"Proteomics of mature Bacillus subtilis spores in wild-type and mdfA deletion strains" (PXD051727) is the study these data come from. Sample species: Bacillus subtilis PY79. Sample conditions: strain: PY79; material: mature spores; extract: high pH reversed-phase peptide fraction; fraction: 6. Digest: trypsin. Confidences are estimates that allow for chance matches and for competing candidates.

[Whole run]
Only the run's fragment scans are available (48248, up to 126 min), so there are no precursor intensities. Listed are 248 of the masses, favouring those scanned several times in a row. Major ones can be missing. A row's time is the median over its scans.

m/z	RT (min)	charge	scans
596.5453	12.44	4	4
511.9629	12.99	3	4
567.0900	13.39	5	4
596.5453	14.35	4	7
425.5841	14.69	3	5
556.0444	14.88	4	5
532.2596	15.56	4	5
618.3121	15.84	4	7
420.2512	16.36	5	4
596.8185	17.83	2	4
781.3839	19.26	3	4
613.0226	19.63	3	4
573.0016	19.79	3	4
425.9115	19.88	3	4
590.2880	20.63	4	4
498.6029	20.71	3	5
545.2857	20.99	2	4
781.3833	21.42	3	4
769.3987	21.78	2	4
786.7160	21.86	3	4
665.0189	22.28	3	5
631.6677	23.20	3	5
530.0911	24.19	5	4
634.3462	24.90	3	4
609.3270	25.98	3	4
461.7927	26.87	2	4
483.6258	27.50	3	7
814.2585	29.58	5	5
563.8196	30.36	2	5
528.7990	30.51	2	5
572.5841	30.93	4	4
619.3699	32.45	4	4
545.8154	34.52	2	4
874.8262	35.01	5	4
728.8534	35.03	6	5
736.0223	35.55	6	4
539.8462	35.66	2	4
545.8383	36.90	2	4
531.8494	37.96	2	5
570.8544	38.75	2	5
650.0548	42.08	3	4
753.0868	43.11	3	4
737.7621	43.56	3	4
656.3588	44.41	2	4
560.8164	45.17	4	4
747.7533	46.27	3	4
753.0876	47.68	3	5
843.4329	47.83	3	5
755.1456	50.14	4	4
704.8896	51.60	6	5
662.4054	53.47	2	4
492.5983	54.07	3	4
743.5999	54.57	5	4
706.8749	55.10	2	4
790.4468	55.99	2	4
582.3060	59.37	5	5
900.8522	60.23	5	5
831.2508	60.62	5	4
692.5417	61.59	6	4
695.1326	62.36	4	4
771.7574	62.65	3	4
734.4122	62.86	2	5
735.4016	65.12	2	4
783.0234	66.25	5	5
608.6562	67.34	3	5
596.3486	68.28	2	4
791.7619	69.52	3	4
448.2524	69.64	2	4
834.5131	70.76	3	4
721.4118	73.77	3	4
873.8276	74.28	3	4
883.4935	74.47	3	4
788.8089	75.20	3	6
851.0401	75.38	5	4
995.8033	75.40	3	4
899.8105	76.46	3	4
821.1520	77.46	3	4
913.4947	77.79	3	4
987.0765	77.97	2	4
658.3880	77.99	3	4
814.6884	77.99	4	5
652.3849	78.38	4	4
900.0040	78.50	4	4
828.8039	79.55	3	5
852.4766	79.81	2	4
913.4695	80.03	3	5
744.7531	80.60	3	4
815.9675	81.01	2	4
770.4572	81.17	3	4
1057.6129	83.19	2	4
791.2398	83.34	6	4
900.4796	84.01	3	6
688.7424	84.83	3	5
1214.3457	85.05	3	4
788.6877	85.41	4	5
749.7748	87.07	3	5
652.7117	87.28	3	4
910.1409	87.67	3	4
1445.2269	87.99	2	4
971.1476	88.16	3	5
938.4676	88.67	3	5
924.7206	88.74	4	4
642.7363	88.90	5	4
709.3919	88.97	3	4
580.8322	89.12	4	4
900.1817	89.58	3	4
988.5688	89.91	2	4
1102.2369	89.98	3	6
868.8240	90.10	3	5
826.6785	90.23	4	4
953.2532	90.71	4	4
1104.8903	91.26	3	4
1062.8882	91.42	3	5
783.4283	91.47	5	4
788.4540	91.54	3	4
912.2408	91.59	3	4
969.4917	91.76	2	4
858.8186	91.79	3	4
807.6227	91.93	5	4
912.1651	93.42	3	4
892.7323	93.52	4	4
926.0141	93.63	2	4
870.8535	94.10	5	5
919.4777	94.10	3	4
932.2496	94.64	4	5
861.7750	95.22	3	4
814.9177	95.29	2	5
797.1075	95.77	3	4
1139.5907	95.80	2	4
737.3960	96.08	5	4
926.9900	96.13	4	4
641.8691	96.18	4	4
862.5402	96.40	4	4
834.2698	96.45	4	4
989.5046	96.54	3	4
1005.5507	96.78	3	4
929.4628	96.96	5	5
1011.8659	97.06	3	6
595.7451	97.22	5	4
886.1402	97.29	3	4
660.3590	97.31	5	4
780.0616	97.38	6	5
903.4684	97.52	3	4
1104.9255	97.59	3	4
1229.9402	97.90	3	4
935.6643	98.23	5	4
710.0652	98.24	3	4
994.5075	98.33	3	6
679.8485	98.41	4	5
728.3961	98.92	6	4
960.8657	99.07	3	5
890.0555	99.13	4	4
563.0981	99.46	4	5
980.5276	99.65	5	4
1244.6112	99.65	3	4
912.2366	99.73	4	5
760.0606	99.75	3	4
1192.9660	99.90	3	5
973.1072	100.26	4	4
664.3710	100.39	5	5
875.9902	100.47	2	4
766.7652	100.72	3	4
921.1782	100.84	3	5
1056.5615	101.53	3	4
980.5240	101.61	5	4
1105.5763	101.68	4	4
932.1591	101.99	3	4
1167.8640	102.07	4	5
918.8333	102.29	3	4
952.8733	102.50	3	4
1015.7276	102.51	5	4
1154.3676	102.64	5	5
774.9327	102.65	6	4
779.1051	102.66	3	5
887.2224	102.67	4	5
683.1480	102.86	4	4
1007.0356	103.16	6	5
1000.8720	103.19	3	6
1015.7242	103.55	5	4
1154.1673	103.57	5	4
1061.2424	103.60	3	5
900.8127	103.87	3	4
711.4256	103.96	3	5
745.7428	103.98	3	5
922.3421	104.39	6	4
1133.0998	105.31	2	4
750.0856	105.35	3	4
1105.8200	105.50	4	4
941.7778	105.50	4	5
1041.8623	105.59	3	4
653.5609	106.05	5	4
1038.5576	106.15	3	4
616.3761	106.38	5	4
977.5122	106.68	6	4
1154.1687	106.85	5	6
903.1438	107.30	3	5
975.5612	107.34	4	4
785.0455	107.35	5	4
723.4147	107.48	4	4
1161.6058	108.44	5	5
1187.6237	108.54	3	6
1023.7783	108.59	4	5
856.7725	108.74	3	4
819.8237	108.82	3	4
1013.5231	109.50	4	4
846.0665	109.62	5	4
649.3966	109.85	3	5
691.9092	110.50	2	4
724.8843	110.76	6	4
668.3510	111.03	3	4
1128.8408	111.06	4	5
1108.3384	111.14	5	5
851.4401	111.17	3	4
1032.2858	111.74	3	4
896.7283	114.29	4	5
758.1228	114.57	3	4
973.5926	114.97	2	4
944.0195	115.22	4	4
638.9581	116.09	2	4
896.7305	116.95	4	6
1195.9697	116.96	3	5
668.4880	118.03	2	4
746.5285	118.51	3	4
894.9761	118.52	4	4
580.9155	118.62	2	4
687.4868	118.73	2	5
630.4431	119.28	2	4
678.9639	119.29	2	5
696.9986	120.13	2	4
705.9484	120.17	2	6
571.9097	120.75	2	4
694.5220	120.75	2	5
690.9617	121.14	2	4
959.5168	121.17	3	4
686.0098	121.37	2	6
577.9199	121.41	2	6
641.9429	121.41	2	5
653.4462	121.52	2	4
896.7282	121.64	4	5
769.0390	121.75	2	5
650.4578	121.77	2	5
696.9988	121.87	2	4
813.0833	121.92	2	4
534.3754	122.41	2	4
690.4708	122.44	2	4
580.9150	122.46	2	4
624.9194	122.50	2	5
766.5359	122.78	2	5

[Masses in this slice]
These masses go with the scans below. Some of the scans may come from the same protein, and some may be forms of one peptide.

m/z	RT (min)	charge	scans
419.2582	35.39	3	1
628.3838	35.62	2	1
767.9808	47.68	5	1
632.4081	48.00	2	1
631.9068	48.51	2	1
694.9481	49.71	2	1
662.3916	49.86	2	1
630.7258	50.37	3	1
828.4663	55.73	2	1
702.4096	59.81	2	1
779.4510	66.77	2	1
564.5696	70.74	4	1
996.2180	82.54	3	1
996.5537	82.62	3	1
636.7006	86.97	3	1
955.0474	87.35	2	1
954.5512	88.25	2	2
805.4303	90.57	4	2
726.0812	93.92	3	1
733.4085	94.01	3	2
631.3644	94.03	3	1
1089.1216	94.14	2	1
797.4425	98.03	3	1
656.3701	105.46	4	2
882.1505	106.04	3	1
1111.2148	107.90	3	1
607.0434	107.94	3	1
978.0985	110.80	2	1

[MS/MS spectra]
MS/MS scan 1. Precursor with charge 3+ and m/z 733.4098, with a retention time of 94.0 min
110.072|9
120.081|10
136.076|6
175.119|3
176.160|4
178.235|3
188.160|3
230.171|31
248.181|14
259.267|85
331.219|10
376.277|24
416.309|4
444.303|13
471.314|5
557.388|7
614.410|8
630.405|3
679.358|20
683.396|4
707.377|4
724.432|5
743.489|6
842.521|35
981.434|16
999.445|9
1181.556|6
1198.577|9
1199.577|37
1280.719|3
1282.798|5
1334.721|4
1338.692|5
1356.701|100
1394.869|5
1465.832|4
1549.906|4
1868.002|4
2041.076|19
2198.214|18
Shortlist: {"[TMT6plex]-TIIGIDPGSGIMSLTDK[TMT6plex] + a sodium ion in place of a proton (+21.982 Da) (site open)": "40%", "something else": "60%"}
From: Glycine betaine-binding protein OpuAC (opuAC, P46922), if the peptide is right
Identified fragments:
230.171  whole tag
331.219  b1
376.277  y1
416.309  a2
444.303  b2
557.388  b3
614.410  b4
842.521  b6
1338.692  y11-H2O
1356.701  y11
1868.002  y16
2198.214  parent

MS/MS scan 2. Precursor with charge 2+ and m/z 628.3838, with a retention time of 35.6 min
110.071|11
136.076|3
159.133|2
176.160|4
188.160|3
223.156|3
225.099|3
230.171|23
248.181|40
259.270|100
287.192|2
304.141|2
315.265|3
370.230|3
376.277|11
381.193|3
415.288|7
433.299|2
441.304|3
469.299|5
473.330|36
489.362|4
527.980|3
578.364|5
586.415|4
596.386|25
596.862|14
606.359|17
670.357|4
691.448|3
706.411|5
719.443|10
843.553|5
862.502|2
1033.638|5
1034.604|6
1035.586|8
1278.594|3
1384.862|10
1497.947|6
Shortlist: {"[TMT6plex]-GM[Oxidation]VHIPK[TMT6plex]": "99%"}
From: Putative isomerase YitF (yitF, O06741)
Identified fragments:
110.071  Imm-H
230.171  whole tag
287.192  b1
370.230  b2-CH4SO
376.277  y1
469.299  b3-CH4SO
473.330  y2
586.415  y3
596.386  parent-CH4SO++
606.359  b4-CH4SO
670.357  b4
719.443  b5-CH4SO

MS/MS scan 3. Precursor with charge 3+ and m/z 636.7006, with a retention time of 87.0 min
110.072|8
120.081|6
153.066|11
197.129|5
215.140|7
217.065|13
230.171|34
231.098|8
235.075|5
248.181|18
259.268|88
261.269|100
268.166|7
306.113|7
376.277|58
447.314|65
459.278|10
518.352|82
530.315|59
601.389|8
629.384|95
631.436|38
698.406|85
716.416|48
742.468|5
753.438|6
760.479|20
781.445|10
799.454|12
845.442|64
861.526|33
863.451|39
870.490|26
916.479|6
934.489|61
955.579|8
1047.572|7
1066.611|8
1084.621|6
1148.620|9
Shortlist: {"[TMT6plex]-AASAVSM[Oxidation]ALTEIAAK[TMT6plex]": "99%"}
From: Putative isomerase YitF (yitF, O06741)
Identified fragments:
197.129  int LT-H2O
215.140  int LT
217.065  int SM[Oxidation]-H2O
230.171  whole tag
231.098  int TE
235.075  int SM[Oxidation]
306.113  int SM[Oxidation]A
376.277  y1
447.314  y2
459.278  b3
518.352  y3
530.315  b4
601.389  a5
629.384  b5
631.436  y4
698.406  b6-H2O
716.416  b6
742.468  y5-H2O
760.479  y5
799.454  b7-CH4SO
845.442  b7-H2O
861.526  y6
863.451  b7
870.490  b8-CH4SO
916.479  b8-H2O
934.489  b8
1047.572  b9
1084.621  b10-CH4SO
1148.620  b10

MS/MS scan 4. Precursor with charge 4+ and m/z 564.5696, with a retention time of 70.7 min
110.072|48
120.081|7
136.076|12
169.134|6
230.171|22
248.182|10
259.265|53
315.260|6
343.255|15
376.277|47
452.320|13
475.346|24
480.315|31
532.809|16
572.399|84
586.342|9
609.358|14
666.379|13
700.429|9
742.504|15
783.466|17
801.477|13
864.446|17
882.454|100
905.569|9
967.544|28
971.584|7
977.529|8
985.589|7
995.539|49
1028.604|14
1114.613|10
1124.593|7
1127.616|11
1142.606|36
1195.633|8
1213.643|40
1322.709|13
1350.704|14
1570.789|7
Shortlist: {"[TMT6plex]-IHEGTDIFAHYGLPVK[TMT6plex]": "99%"}
From: L-Ala--D-Glu endopeptidase (lytH, O32130)
Identified fragments:
110.072  Imm-H
120.081  Imm-F
136.076  Imm-Y
230.171  whole tag
315.260  a1
343.255  b1
376.277  y1
452.320  a2
475.346  y2
480.315  b2
572.399  y3
609.358  b3
666.379  b4
742.504  y5
864.446  b6-H2O
882.454  b6
905.569  y6
967.544  a7
977.529  b7-H2O
995.539  b7
1114.613  a8
1124.593  b8-H2O
1142.606  b8
1195.633  b9-H2O
1213.643  b9
1322.709  a10
1350.704  b10
1570.789  b12

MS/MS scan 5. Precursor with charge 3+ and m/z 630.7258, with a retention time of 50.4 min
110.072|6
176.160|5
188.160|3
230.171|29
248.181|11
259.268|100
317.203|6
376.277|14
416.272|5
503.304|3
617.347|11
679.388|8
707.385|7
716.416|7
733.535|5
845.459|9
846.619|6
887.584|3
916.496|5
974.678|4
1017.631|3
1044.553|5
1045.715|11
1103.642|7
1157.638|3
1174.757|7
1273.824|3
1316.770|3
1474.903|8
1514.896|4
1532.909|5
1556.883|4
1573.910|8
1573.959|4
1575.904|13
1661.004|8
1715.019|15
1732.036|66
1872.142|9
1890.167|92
Shortlist: {"[TMT6plex]-SVSNVEAQLK[TMT6plex]K[TMT6plex]": "99%"}
From: Putative isomerase YitF (yitF, O06741)
Identified fragments:
230.171  whole tag
317.203  b1
376.277  y1
416.272  b2
503.304  b3
617.347  b4
716.416  b5
733.535  y2
845.459  b6
846.619  y3
916.496  b7
974.678  y4
1044.553  b8
1045.715  y5
1157.638  b9
1174.757  y6
1273.824  y7
1474.903  y9
1514.896  b10
1573.959  y10
1890.167  parent

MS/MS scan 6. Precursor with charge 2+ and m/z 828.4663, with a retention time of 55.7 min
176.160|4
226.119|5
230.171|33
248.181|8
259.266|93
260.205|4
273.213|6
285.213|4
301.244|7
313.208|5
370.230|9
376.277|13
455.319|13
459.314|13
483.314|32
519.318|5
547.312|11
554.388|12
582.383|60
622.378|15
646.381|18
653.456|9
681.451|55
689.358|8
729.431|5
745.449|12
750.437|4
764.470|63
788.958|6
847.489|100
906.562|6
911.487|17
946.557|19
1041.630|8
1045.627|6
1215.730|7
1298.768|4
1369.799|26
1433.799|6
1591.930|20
Shortlist: {"[TMT6plex]-M[Oxidation]GLVVPQYM[Oxidation]K[TMT6plex]": "90%"}
From: Glycine betaine-binding protein OpuAC (opuAC, P46922)
Identified fragments:
230.171  whole tag
370.230  b2-CH4SO
376.277  y1
459.314  y2-CH4SO
483.314  b3-CH4SO
519.318  a3
547.312  b3
582.383  b4-CH4SO
622.378  y3-CH4SO
646.381  b4
681.451  b5-CH4SO
745.449  b5
750.437  y4-CH4SO
847.489  y5-CH4SO
906.562  b7-CH4SO
911.487  y5
946.557  y6-CH4SO
1045.627  y7-CH4SO
1215.730  y9-CH4SO

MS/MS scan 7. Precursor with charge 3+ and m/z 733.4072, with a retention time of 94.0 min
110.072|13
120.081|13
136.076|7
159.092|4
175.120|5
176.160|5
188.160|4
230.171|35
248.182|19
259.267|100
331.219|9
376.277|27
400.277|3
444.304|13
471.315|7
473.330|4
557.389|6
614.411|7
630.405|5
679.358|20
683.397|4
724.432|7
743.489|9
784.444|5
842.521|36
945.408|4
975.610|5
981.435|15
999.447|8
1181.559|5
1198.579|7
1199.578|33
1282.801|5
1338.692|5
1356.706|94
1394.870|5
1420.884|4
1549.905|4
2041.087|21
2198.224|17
Shortlist: {"[TMT6plex]-TIIGIDPGSGIMSLTDK[TMT6plex] + a sodium ion in place of a proton (+21.982 Da) (site open)": "40%", "something else": "60%"}
From: Glycine betaine-binding protein OpuAC (opuAC, P46922), if the peptide is right
Identified fragments:
230.171  whole tag
331.219  b1
376.277  y1
444.304  b2
557.389  b3
614.411  b4
842.521  b6
1338.692  y11-H2O
1356.706  y11
2198.224  parent

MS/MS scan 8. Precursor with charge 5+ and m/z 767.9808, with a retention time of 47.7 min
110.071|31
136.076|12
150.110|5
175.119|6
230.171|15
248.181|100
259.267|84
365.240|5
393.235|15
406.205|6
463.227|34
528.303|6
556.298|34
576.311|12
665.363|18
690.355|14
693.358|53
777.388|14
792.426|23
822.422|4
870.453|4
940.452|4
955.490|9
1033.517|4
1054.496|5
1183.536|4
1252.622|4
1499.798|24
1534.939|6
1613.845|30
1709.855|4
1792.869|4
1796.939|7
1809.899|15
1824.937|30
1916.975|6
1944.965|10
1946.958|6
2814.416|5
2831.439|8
Shortlist: {"[TMT6plex]-YFSEWTNIGWLEEPLPFDQPQDYAM[Oxidation]LRSR picked at isotope +2": "35%", "something else": "65%"}
From: Putative isomerase YitF (yitF, O06741), if the peptide is right
Identified fragments:
136.076  Imm-Y
175.119  y1
230.171  whole tag
365.240  a1
393.235  b1
1252.622  y10

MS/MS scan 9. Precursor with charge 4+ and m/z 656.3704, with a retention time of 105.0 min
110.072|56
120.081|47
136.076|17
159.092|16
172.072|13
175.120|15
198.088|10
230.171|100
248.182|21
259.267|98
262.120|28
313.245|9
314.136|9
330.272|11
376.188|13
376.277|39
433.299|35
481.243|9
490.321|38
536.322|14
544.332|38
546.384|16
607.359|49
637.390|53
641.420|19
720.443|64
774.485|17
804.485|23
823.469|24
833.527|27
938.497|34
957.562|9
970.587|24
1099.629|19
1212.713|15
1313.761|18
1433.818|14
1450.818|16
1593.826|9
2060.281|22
Shortlist: {"[TMT6plex]-INLAYVAWDSEIASTNVIGK[TMT6plex]": "90%"}
From: Glycine betaine-binding protein OpuAC (opuAC, P46922)
Identified fragments:
136.076  Imm-Y
159.092  Imm-W
230.171  whole tag
376.277  y1
433.299  y2
546.384  y3
641.420  b4
804.485  b5
957.562  b7-NH3

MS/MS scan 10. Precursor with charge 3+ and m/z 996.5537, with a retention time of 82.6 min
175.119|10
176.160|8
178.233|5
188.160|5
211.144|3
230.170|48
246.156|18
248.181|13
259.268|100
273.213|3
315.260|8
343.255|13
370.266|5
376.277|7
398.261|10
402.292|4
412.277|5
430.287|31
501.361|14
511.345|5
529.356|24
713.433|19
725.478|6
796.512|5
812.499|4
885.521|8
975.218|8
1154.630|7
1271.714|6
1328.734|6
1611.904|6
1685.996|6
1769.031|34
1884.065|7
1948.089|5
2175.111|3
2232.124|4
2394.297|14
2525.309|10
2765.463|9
Shortlist: {"[TMT6plex]-LSVPVAGGEN[Deamidated]M[Oxidation]K[TMT6plex]GPAQYVPLLSQR picked at isotope +1": "90%"}
From: Putative isomerase YitF (yitF, O06741)
Identified fragments:
175.119  y1
230.170  whole tag
315.260  a1
343.255  b1
402.292  a2
412.277  b2-H2O
430.287  b2
501.361  a3
511.345  b3-H2O
529.356  b3
713.433  y6
725.478  b5
796.512  b6
812.499  y7
1154.630  b10
1271.714  y11
1328.734  y12
1685.996  y13
1769.031  y14-CH4SO
1884.065  y15-CH4SO
1948.089  b16-CH4SO
2394.297  y21-CH4SO

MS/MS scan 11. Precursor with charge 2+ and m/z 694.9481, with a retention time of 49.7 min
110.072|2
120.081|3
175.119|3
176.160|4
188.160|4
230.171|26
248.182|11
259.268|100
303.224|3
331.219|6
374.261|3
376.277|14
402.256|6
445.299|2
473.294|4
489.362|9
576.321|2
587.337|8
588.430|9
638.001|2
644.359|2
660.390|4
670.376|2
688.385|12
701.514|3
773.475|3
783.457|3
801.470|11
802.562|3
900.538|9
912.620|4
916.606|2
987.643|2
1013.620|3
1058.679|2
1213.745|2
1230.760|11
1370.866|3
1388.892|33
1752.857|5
Shortlist: {"[TMT6plex]-TAANTIVIK[TMT6plex]": "99%"}
From: Uncharacterized protein YlqD (ylqD, O31739)
Identified fragments:
230.171  whole tag
303.224  a1
331.219  b1
374.261  a2
376.277  y1
402.256  b2
445.299  a3
473.294  b3
489.362  y2
587.337  b4
588.430  y3
660.390  a5
670.376  b5-H2O
688.385  b5
701.514  y4
773.475  a6
783.457  b6-H2O
801.470  b6
802.562  y5
900.538  b7
916.606  y6
987.643  y7
1013.620  b8
1058.679  y8
1388.892  parent

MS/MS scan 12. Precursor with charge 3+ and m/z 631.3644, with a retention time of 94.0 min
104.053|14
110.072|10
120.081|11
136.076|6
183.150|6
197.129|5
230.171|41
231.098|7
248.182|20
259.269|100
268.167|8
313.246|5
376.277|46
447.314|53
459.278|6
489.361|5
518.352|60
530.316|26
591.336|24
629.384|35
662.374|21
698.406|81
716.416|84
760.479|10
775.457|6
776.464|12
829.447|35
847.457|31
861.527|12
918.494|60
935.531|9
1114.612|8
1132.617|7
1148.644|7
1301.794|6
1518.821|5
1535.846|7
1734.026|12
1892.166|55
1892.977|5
Against scan 3, this peptide measures about 16.01 Da lighter. Recurring here: scan 3's b4, b5, b6, y1, y2, y3, y5 and y6. Moved by the same mass: that scan's b7 to 847.457, b8 to 918.494.
Shortlist: {"[TMT6plex]-AASAVSMALTEIAAK[TMT6plex]": "90%"}
From: Putative isomerase YitF (yitF, O06741)
Identified fragments:
104.053  Imm-M
230.171  whole tag
231.098  int TE
376.277  y1
447.314  y2
459.278  b3
518.352  y3
530.316  b4
629.384  b5
698.406  b6-H2O
716.416  b6
760.479  y5
829.447  b7-H2O
847.457  b7
861.527  y6
918.494  b8
1114.612  b10-H2O

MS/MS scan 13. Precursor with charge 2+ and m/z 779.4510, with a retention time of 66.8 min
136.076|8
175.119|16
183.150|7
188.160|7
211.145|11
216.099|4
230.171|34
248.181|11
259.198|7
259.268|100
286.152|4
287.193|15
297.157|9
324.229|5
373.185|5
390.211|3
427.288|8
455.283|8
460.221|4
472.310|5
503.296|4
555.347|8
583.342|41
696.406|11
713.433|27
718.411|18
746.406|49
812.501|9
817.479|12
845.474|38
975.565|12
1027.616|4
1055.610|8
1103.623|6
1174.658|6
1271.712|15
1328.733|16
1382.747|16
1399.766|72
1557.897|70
Shortlist: {"[TMT6plex]-GPAQYVPLLSQR": "99%"}
From: Putative isomerase YitF (yitF, O06741)
Identified fragments:
136.076  Imm-Y
175.119  y1
183.150  int PL-CO
211.145  int PL
216.099  int SQ
230.171  whole tag
259.198  a1
286.152  y2-NH3
287.193  b1
297.157  int PAQ
324.229  int PLL
373.185  y3-NH3
390.211  y3
427.288  a3
455.283  b3
460.221  int PAQY
503.296  y4
555.347  a4
583.342  b4
696.406  y6-NH3
713.433  y6
718.411  a5
746.406  b5
812.501  y7
817.479  a6
845.474  b6
975.565  y8
1027.616  a8
1055.610  b8
1103.623  y9
1174.658  y10
1271.712  y11
1557.897  parent

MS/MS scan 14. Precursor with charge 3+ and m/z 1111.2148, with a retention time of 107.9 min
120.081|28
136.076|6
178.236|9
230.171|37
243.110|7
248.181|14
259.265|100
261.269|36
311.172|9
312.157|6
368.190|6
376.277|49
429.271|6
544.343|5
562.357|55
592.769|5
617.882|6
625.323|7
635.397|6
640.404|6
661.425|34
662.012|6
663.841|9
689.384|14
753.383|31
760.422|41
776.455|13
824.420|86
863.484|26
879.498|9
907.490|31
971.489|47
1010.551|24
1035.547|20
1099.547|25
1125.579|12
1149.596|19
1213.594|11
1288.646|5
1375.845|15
Shortlist: {"[TMT6plex]-M[Oxidation]FTQAFQNLTLESGETYDFSDVWK[TMT6plex]": "99%"}
From: Intracellular proteinase inhibitor (ipi, P39804)
Identified fragments:
120.081  Imm-F
136.076  Imm-Y
230.171  whole tag
243.110  int QN
376.277  y1
544.343  y2-H2O
562.357  y2
625.323  b3
661.425  y3
689.384  b4-CH4SO
753.383  b4
760.422  b5-CH4SO
776.455  y4
824.420  b5
863.484  y5
907.490  b6-CH4SO
971.489  b6
1010.551  y6
1035.547  b7-CH4SO
1099.547  b7
1125.579  y7
1149.596  b8-CH4SO
1213.594  b8
1288.646  y8

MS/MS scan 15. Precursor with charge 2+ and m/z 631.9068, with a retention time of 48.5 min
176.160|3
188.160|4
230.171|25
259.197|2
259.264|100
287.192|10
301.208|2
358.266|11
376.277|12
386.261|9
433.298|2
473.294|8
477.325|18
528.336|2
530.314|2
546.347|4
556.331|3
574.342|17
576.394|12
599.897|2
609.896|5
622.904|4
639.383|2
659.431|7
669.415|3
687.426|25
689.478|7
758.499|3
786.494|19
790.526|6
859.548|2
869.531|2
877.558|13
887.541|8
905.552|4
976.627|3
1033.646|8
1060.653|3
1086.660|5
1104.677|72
Shortlist: {"[TMT6plex]-GVSTLVTK[TMT6plex]": "99%"}
From: Uncharacterized transporter YwkB (ywkB, P45869)
Identified fragments:
230.171  whole tag
259.197  a1
287.192  b1
358.266  a2
376.277  y1
386.261  b2
473.294  b3
477.325  y2
546.347  a4
556.331  b4-H2O
574.342  b4
576.394  y3
622.904  parent-H2O++
659.431  a5
669.415  b5-H2O
687.426  b5
689.478  y4
758.499  a6
786.494  b6
790.526  y5
859.548  y6-H2O
869.531  b7-H2O
877.558  y6
887.541  b7
976.627  y7

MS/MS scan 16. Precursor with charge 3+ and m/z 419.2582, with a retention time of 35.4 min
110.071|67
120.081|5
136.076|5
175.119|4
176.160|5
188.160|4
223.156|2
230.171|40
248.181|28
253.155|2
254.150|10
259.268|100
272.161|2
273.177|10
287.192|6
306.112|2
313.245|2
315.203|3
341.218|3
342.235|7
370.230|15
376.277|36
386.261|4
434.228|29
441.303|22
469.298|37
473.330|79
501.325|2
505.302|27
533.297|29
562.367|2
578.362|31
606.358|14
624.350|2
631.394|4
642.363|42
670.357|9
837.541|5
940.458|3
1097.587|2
The same neutral mass as scan 2, in a different charge state and at about the same time. The peaks in common include that scan's b1, b4, y1 and y2.
Shortlist: {"[TMT6plex]-GM[Oxidation]VHIPK[TMT6plex]": "99%"}
From: Putative isomerase YitF (yitF, O06741)
Identified fragments:
110.071  Imm-H
230.171  whole tag
287.192  b1
370.230  b2-CH4SO
376.277  y1
434.228  b2
469.298  b3-CH4SO
473.330  y2
505.302  a3
533.297  b3
606.358  b4-CH4SO
642.363  a4
670.357  b4

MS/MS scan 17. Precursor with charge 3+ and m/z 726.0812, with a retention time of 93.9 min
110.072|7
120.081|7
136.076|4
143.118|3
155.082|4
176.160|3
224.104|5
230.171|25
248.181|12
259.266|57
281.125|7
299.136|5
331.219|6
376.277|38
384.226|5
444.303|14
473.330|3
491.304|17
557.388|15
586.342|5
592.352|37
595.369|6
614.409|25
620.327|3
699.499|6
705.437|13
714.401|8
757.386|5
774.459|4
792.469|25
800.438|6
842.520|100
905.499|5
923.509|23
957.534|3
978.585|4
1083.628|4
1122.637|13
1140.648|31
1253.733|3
Shortlist: {"[TMT6plex]-TIIGIDPGSGIMSLTDK[TMT6plex]": "99%"}
From: Glycine betaine-binding protein OpuAC (opuAC, P46922)
Identified fragments:
155.082  int PG
230.171  whole tag
299.136  int PGSG
331.219  b1
376.277  y1
444.303  b2
491.304  y2
557.388  b3
592.352  y3
614.409  b4
705.437  y4
774.459  y5-H2O
792.469  y5
842.520  b6
905.499  y6-H2O
923.509  y6
978.585  b8-H2O
1083.628  b9
1122.637  b10-H2O
1140.648  b10
1253.733  b11

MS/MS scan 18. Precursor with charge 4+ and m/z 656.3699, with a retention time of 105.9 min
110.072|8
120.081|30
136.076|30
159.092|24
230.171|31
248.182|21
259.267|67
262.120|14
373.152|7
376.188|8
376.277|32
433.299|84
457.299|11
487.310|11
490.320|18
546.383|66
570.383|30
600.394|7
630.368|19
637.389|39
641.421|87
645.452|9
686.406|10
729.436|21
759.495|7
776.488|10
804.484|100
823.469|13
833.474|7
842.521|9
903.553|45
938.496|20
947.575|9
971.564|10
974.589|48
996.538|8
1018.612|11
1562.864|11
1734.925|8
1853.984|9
The same precursor as scan 9. Recurring here: scan 9's b4, b5, y1, y2 and y3.
Shortlist: {"[TMT6plex]-INLAYVAWDSEIASTNVIGK[TMT6plex]": "99%"}
From: Glycine betaine-binding protein OpuAC (opuAC, P46922)
Identified fragments:
136.076  Imm-Y
159.092  Imm-W
230.171  whole tag
373.152  int AWD
376.277  y1
433.299  y2
457.299  b2
546.383  y3
570.383  b3
641.421  b4
645.452  y4
759.495  y5
776.488  a5
804.484  b5
903.553  b6
947.575  y7
974.589  b7
1018.612  y8

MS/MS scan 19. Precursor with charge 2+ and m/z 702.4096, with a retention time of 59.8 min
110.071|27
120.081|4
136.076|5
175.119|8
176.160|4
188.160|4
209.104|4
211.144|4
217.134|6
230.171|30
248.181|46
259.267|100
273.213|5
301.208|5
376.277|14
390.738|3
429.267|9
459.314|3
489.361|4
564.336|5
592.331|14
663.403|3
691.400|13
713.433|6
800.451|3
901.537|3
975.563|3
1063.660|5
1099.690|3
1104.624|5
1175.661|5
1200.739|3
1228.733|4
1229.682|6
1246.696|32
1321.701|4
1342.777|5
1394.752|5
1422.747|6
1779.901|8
Compared with scan 13, the neutral mass is about 154.08 Da lighter. Shared peaks include that scan's y1, y6 and y8. Shifted by that mass: that scan's b3 to 301.208 (b1 here), b4 to 429.267 (b2 here), b5 to 592.331 (b3 here), b6 to 691.400 (b4 here), b8 to 901.537 (b6 here).
Shortlist: {"[TMT6plex]-AQYVPLLSQR": "99%"}
From: Putative isomerase YitF (yitF, O06741)
Identified fragments:
136.076  Imm-Y
175.119  y1
230.171  whole tag
273.213  a1
301.208  b1
429.267  b2
564.336  a3
592.331  b3
663.403  a4
691.400  b4
713.433  y6
901.537  b6
975.563  y8

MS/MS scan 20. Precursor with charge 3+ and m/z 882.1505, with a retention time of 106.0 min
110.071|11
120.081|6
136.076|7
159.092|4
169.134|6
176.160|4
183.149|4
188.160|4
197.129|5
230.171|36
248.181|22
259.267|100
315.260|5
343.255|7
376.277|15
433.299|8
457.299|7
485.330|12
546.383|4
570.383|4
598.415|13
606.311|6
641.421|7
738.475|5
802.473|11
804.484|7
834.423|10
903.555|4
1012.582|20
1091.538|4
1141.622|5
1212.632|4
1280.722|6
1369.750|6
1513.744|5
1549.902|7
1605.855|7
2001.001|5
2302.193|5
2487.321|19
Against scan 9, this peptide measures about 21.98 Da heavier. The peaks in common include scan 9's b4, b5, y1, y2 and y3.
Shortlist: {"[TMT6plex]-INLAYVAWDSEIASTNVIGK[TMT6plex] and a sodium ion in place of a proton (+21.982 Da), position not fixed by the fragments": "90%"}
From: Glycine betaine-binding protein OpuAC (opuAC, P46922)
Identified fragments:
136.076  Imm-Y
159.092  Imm-W
230.171  whole tag
315.260  a1
343.255  b1
376.277  y1
433.299  y2
457.299  b2
546.383  y3
570.383  b3
641.421  b4
804.484  b5
903.555  b6
1369.750  y11
1513.744  b11
2302.193  y19

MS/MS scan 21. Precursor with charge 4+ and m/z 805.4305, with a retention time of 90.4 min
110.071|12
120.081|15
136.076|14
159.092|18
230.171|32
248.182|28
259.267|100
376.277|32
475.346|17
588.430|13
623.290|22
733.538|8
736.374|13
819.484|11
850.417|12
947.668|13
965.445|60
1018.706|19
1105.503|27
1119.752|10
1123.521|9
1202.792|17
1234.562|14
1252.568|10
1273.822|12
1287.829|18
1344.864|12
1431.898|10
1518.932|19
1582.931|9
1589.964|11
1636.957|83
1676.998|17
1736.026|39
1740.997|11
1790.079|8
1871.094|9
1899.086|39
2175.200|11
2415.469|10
Shortlist: {"[TMT6plex]-DYDLNDWTLISASSAAM[Oxidation]TATLK[TMT6plex]K[TMT6plex]": "90%"}
From: Glycine betaine-binding protein OpuAC (opuAC, P46922)
Identified fragments:
136.076  Imm-Y
159.092  Imm-W
230.171  whole tag
376.277  y1
623.290  b3
733.538  y2
736.374  b4
850.417  b5
947.668  y4
965.445  b6
1018.706  y5
1119.752  y6
1202.792  y7-CH4SO
1234.562  b8-H2O
1252.568  b8
1273.822  y8-CH4SO
1344.864  y9-CH4SO
1431.898  y10-CH4SO
1518.932  y11-CH4SO
1582.931  y11
1589.964  y12-CH4SO
1676.998  y13-CH4SO
1740.997  y13
1790.079  y14-CH4SO

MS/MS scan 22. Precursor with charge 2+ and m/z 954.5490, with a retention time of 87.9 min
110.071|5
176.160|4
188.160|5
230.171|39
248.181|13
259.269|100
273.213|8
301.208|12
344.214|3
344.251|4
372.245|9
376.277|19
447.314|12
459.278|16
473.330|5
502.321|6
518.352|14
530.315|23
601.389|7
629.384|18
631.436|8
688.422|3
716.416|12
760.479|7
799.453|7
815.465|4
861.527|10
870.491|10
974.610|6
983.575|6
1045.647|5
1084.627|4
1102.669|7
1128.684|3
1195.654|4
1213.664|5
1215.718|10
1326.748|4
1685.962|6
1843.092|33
Same neutral mass as scan 3, at another charge. Recurring here: that scan's b5, b6, y1, y2, y3, y4, y5 and y6.
Shortlist: {"[TMT6plex]-AASAVSM[Oxidation]ALTEIAAK[TMT6plex]": "99%"}
From: Putative isomerase YitF (yitF, O06741)
Identified fragments:
230.171  whole tag
273.213  a1
301.208  b1
344.251  a2
372.245  b2
376.277  y1
447.314  y2
459.278  b3
502.321  a4
518.352  y3
530.315  b4
601.389  a5
629.384  b5
631.436  y4
688.422  a6
716.416  b6
760.479  y5
799.453  b7-CH4SO
861.527  y6
870.491  b8-CH4SO
974.610  y7
983.575  b9-CH4SO
1045.647  y8
1084.627  b10-CH4SO
1128.684  y9-CH4SO
1213.664  b11-CH4SO
1215.718  y10-CH4SO
1326.748  b12-CH4SO

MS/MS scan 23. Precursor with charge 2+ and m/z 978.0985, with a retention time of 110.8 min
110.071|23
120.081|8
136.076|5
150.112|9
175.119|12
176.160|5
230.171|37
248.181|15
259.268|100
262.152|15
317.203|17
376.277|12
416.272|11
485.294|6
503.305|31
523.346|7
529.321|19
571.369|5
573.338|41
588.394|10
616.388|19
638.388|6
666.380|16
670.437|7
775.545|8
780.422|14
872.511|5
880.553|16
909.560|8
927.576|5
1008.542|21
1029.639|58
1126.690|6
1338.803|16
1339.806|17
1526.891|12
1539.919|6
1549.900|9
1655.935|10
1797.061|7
Shortlist: {"[TMT6plex]-SVSLPITLIIDGEIVR picked at isotope +1": "85%", "something else": "15%"}
From: UPF0702 transmembrane protein YetF (yetF, O31533)
Identified fragments:
175.119  y1
230.171  whole tag
317.203  b1
416.272  b2
485.294  b3-H2O
503.305  b3
573.338  y5
588.394  a4
616.388  b4
909.560  b7-H2O
927.576  b7
1338.803  y12
1339.806  y12 iso1
1549.900  b13-H2O

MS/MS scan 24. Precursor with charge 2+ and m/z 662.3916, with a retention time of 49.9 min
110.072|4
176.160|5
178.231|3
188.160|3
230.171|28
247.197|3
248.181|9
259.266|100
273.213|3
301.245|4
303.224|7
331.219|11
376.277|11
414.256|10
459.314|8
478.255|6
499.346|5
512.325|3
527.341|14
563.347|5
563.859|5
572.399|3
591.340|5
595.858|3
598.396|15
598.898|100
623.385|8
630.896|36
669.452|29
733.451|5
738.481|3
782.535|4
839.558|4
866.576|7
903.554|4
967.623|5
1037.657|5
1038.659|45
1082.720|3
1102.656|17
Shortlist: {"[TMT6plex]-TM[Oxidation]LPLM[Oxidation]K[TMT6plex]": "90%"}
From: Ribonuclease HIII (rnhC, P94541)
Identified fragments:
230.171  whole tag
303.224  a1
331.219  b1
376.277  y1
414.256  b2-CH4SO
459.314  y2-CH4SO
478.255  b2
527.341  b3-CH4SO
563.347  a3
572.399  y3-CH4SO
591.340  b3
669.452  y4-CH4SO
733.451  y4
782.535  y5-CH4SO

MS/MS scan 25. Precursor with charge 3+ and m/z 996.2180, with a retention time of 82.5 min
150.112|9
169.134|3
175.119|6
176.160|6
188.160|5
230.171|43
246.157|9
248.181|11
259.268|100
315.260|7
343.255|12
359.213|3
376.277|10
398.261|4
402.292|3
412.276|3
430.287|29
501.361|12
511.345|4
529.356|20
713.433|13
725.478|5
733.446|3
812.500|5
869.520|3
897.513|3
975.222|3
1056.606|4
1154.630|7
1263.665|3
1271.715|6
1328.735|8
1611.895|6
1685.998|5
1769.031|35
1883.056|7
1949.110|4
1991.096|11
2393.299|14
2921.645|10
Compared with scan 13, this peptide measures about 1428.74 Da heavier. Shared peaks include scan 13's y1, y6, y7 and y11.
Shortlist: {"[TMT6plex]-LSVPVAGGEN[Deamidated]M[Oxidation]K[TMT6plex]GPAQYVPLLSQR": "90%"}
From: Putative isomerase YitF (yitF, O06741)
Identified fragments:
175.119  y1
230.171  whole tag
315.260  a1
343.255  b1
402.292  a2
412.276  b2-H2O
430.287  b2
501.361  a3
511.345  b3-H2O
529.356  b3
713.433  y6
725.478  b5
812.500  y7
1154.630  b10
1271.715  y11
1328.735  y12
1685.998  y13
1769.031  y14-CH4SO

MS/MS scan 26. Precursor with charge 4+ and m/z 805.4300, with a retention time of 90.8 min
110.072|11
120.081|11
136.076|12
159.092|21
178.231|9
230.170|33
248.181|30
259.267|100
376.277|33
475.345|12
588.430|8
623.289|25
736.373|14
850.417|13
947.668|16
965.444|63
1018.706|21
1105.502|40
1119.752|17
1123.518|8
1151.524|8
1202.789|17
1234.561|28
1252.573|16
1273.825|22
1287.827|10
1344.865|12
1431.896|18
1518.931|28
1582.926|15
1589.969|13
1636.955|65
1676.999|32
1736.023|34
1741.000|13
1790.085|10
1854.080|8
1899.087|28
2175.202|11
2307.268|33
The same precursor as scan 21 and at about the same time. Shared peaks include scan 21's b6, b8, y1, y4, y5, y6, y11 and y13.
Shortlist: {"[TMT6plex]-DYDLNDWTLISASSAAM[Oxidation]TATLK[TMT6plex]K[TMT6plex]": "90%"}
From: Glycine betaine-binding protein OpuAC (opuAC, P46922)
Identified fragments:
136.076  Imm-Y
159.092  Imm-W
230.170  whole tag
376.277  y1
623.289  b3
736.373  b4
850.417  b5
947.668  y4
965.444  b6
1018.706  y5
1119.752  y6
1151.524  b7
1202.789  y7-CH4SO
1234.561  b8-H2O
1252.573  b8
1273.825  y8-CH4SO
1344.865  y9-CH4SO
1431.896  y10-CH4SO
1518.931  y11-CH4SO
1582.926  y11
1589.969  y12-CH4SO
1676.999  y13-CH4SO
1741.000  y13
1790.085  y14-CH4SO
1854.080  y14

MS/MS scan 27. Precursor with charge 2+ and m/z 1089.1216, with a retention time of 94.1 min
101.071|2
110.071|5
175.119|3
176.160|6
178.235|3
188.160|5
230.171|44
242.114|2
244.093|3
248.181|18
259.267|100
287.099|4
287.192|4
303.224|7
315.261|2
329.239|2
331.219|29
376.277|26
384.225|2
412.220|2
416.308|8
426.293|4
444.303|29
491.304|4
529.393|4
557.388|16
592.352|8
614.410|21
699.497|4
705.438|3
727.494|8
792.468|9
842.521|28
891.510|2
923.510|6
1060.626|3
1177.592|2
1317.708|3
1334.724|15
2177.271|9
Shortlist: {"[TMT6plex]-TIIGIDPGSGIMSLTDK[TMT6plex] picked at isotope +1": "99%"}
From: Glycine betaine-binding protein OpuAC (opuAC, P46922)
Identified fragments:
230.171  whole tag
242.114  int PGS
303.224  a1
331.219  b1
376.277  y1
412.220  int PGSGI
416.308  a2
426.293  b2-H2O
444.303  b2
491.304  y2
529.393  a3
557.388  b3
592.352  y3
614.410  b4
699.497  a5
705.438  y4
727.494  b5
792.468  y5
842.521  b6
923.510  y6
1317.708  y11-NH3
1334.724  y11

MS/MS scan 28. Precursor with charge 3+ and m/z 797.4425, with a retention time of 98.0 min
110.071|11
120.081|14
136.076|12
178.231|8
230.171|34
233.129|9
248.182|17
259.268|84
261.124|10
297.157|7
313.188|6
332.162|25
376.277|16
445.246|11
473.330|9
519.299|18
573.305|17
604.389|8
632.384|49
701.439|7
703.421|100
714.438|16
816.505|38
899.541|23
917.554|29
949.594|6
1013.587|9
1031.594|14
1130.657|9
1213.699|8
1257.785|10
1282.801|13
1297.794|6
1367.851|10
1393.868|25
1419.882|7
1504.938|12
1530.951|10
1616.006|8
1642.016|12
Shortlist: unassigned

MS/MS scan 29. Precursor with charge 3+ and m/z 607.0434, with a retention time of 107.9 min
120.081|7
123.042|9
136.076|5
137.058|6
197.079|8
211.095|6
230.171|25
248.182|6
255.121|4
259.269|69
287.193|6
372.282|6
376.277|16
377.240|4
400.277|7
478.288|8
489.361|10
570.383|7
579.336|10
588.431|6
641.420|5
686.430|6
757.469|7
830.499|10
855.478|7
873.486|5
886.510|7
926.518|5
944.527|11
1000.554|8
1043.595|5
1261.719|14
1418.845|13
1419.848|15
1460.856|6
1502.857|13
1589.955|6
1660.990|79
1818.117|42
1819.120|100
Shortlist: unidentified

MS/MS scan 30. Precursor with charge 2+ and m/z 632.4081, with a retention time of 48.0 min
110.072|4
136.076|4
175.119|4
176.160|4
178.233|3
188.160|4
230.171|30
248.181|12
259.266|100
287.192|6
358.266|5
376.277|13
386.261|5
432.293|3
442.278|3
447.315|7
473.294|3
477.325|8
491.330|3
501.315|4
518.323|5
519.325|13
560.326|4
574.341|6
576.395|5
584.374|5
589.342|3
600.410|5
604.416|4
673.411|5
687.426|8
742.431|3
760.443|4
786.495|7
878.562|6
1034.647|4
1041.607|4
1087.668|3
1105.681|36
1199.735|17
Shortlist: {"[TMT6plex]-GVSTLVTK[TMT6plex] picked at isotope +1": "99%"}
From: Uncharacterized transporter YwkB (ywkB, P45869)
Identified fragments:
230.171  whole tag
287.192  b1
358.266  a2
376.277  y1
386.261  b2
473.294  b3
477.325  y2
574.341  b4
576.395  y3
687.426  b5
786.495  b6

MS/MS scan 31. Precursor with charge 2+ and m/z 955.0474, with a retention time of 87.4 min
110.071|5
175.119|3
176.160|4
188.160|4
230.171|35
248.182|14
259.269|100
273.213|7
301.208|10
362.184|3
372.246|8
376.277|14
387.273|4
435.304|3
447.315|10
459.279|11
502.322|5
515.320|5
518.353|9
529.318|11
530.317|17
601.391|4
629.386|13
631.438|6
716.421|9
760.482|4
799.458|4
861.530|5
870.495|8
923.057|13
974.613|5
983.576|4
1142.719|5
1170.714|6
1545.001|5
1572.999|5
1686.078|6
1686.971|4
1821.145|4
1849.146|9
Shortlist: {"[TMT6plex]-AASAVSM[Oxidation]ALTEIAAK[TMT6plex] picked at isotope +1": "99%"}
From: Putative isomerase YitF (yitF, O06741)
Identified fragments:
230.171  whole tag
273.213  a1
301.208  b1
372.246  b2
376.277  y1
447.315  y2
459.279  b3
502.322  a4
518.353  y3
530.317  b4
601.391  a5
629.386  b5
631.438  y4
716.421  b6
760.482  y5
799.458  b7-CH4SO
861.530  y6
870.495  b8-CH4SO
974.613  y7
983.576  b9-CH4SO

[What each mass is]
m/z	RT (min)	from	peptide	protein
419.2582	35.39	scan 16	[TMT6plex]-GM[Oxidation]VHIPK[TMT6plex]	yitF
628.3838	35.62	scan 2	[TMT6plex]-GM[Oxidation]VHIPK[TMT6plex]	yitF
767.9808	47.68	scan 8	[TMT6plex]-YFSEWTNIGWLEEPLPFDQPQDYAM[Oxidation]LRSR picked at isotope +2 (only a guess)	yitF, if the peptide is right
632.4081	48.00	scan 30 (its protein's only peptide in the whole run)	[TMT6plex]-GVSTLVTK[TMT6plex] picked at isotope +1	ywkB (rests on one peptide)
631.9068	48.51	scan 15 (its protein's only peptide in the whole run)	[TMT6plex]-GVSTLVTK[TMT6plex]	ywkB (rests on one peptide)
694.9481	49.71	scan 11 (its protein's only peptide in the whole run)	[TMT6plex]-TAANTIVIK[TMT6plex]	ylqD (rests on one peptide)
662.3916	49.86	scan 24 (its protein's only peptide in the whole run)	[TMT6plex]-TM[Oxidation]LPLM[Oxidation]K[TMT6plex]	rnhC (rests on one peptide)
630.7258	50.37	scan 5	[TMT6plex]-SVSNVEAQLK[TMT6plex]K[TMT6plex]	yitF
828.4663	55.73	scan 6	[TMT6plex]-M[Oxidation]GLVVPQYM[Oxidation]K[TMT6plex]	opuAC
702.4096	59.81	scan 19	[TMT6plex]-AQYVPLLSQR	yitF
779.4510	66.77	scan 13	[TMT6plex]-GPAQYVPLLSQR	yitF
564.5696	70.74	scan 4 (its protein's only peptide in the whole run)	[TMT6plex]-IHEGTDIFAHYGLPVK[TMT6plex]	lytH (rests on one peptide)
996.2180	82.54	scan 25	[TMT6plex]-LSVPVAGGEN[Deamidated]M[Oxidation]K[TMT6plex]GPAQYVPLLSQR	yitF
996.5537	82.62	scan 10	[TMT6plex]-LSVPVAGGEN[Deamidated]M[Oxidation]K[TMT6plex]GPAQYVPLLSQR picked at isotope +1	yitF
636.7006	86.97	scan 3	[TMT6plex]-AASAVSM[Oxidation]ALTEIAAK[TMT6plex]	yitF
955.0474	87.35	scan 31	[TMT6plex]-AASAVSM[Oxidation]ALTEIAAK[TMT6plex] picked at isotope +1	yitF
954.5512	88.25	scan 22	[TMT6plex]-AASAVSM[Oxidation]ALTEIAAK[TMT6plex]	yitF
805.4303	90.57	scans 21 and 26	[TMT6plex]-DYDLNDWTLISASSAAM[Oxidation]TATLK[TMT6plex]K[TMT6plex]	opuAC
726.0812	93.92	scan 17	[TMT6plex]-TIIGIDPGSGIMSLTDK[TMT6plex]	opuAC
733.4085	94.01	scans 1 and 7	[TMT6plex]-TIIGIDPGSGIMSLTDK[TMT6plex] + a sodium ion in place of a proton (+21.982 Da) (site open) (only a guess)	opuAC, if the peptide is right
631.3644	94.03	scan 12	[TMT6plex]-AASAVSMALTEIAAK[TMT6plex]	yitF
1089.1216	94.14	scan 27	[TMT6plex]-TIIGIDPGSGIMSLTDK[TMT6plex] picked at isotope +1	opuAC
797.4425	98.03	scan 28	unknown	-
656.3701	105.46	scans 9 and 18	[TMT6plex]-INLAYVAWDSEIASTNVIGK[TMT6plex]	opuAC
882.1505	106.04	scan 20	[TMT6plex]-INLAYVAWDSEIASTNVIGK[TMT6plex] + a sodium ion in place of a proton (+21.982 Da) (site open)	opuAC
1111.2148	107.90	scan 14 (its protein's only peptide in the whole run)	[TMT6plex]-M[Oxidation]FTQAFQNLTLESGETYDFSDVWK[TMT6plex]	ipi (rests on one peptide)
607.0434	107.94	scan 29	unknown	-
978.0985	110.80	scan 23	[TMT6plex]-SVSLPITLIIDGEIVR picked at isotope +1	yetF

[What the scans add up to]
- Scans 2, 3, 5, 10, 12, 13, 16, 19, 22, 25 and 31: 6 peptides of Putative isomerase YitF (yitF, O06741). These scans cover residues 89-103, 140-150, 232-255 and 342-348 of its 371 residues. Scan 8 may belong here too.
- Scans 6, 9, 17, 18, 20, 21, 26 and 27: 4 peptides of Glycine betaine-binding protein OpuAC (opuAC, P46922). These scans cover residues 38-54, 58-80, 192-211 and 274-283 of its 293 residues. Scans 1 and 7 may belong here too.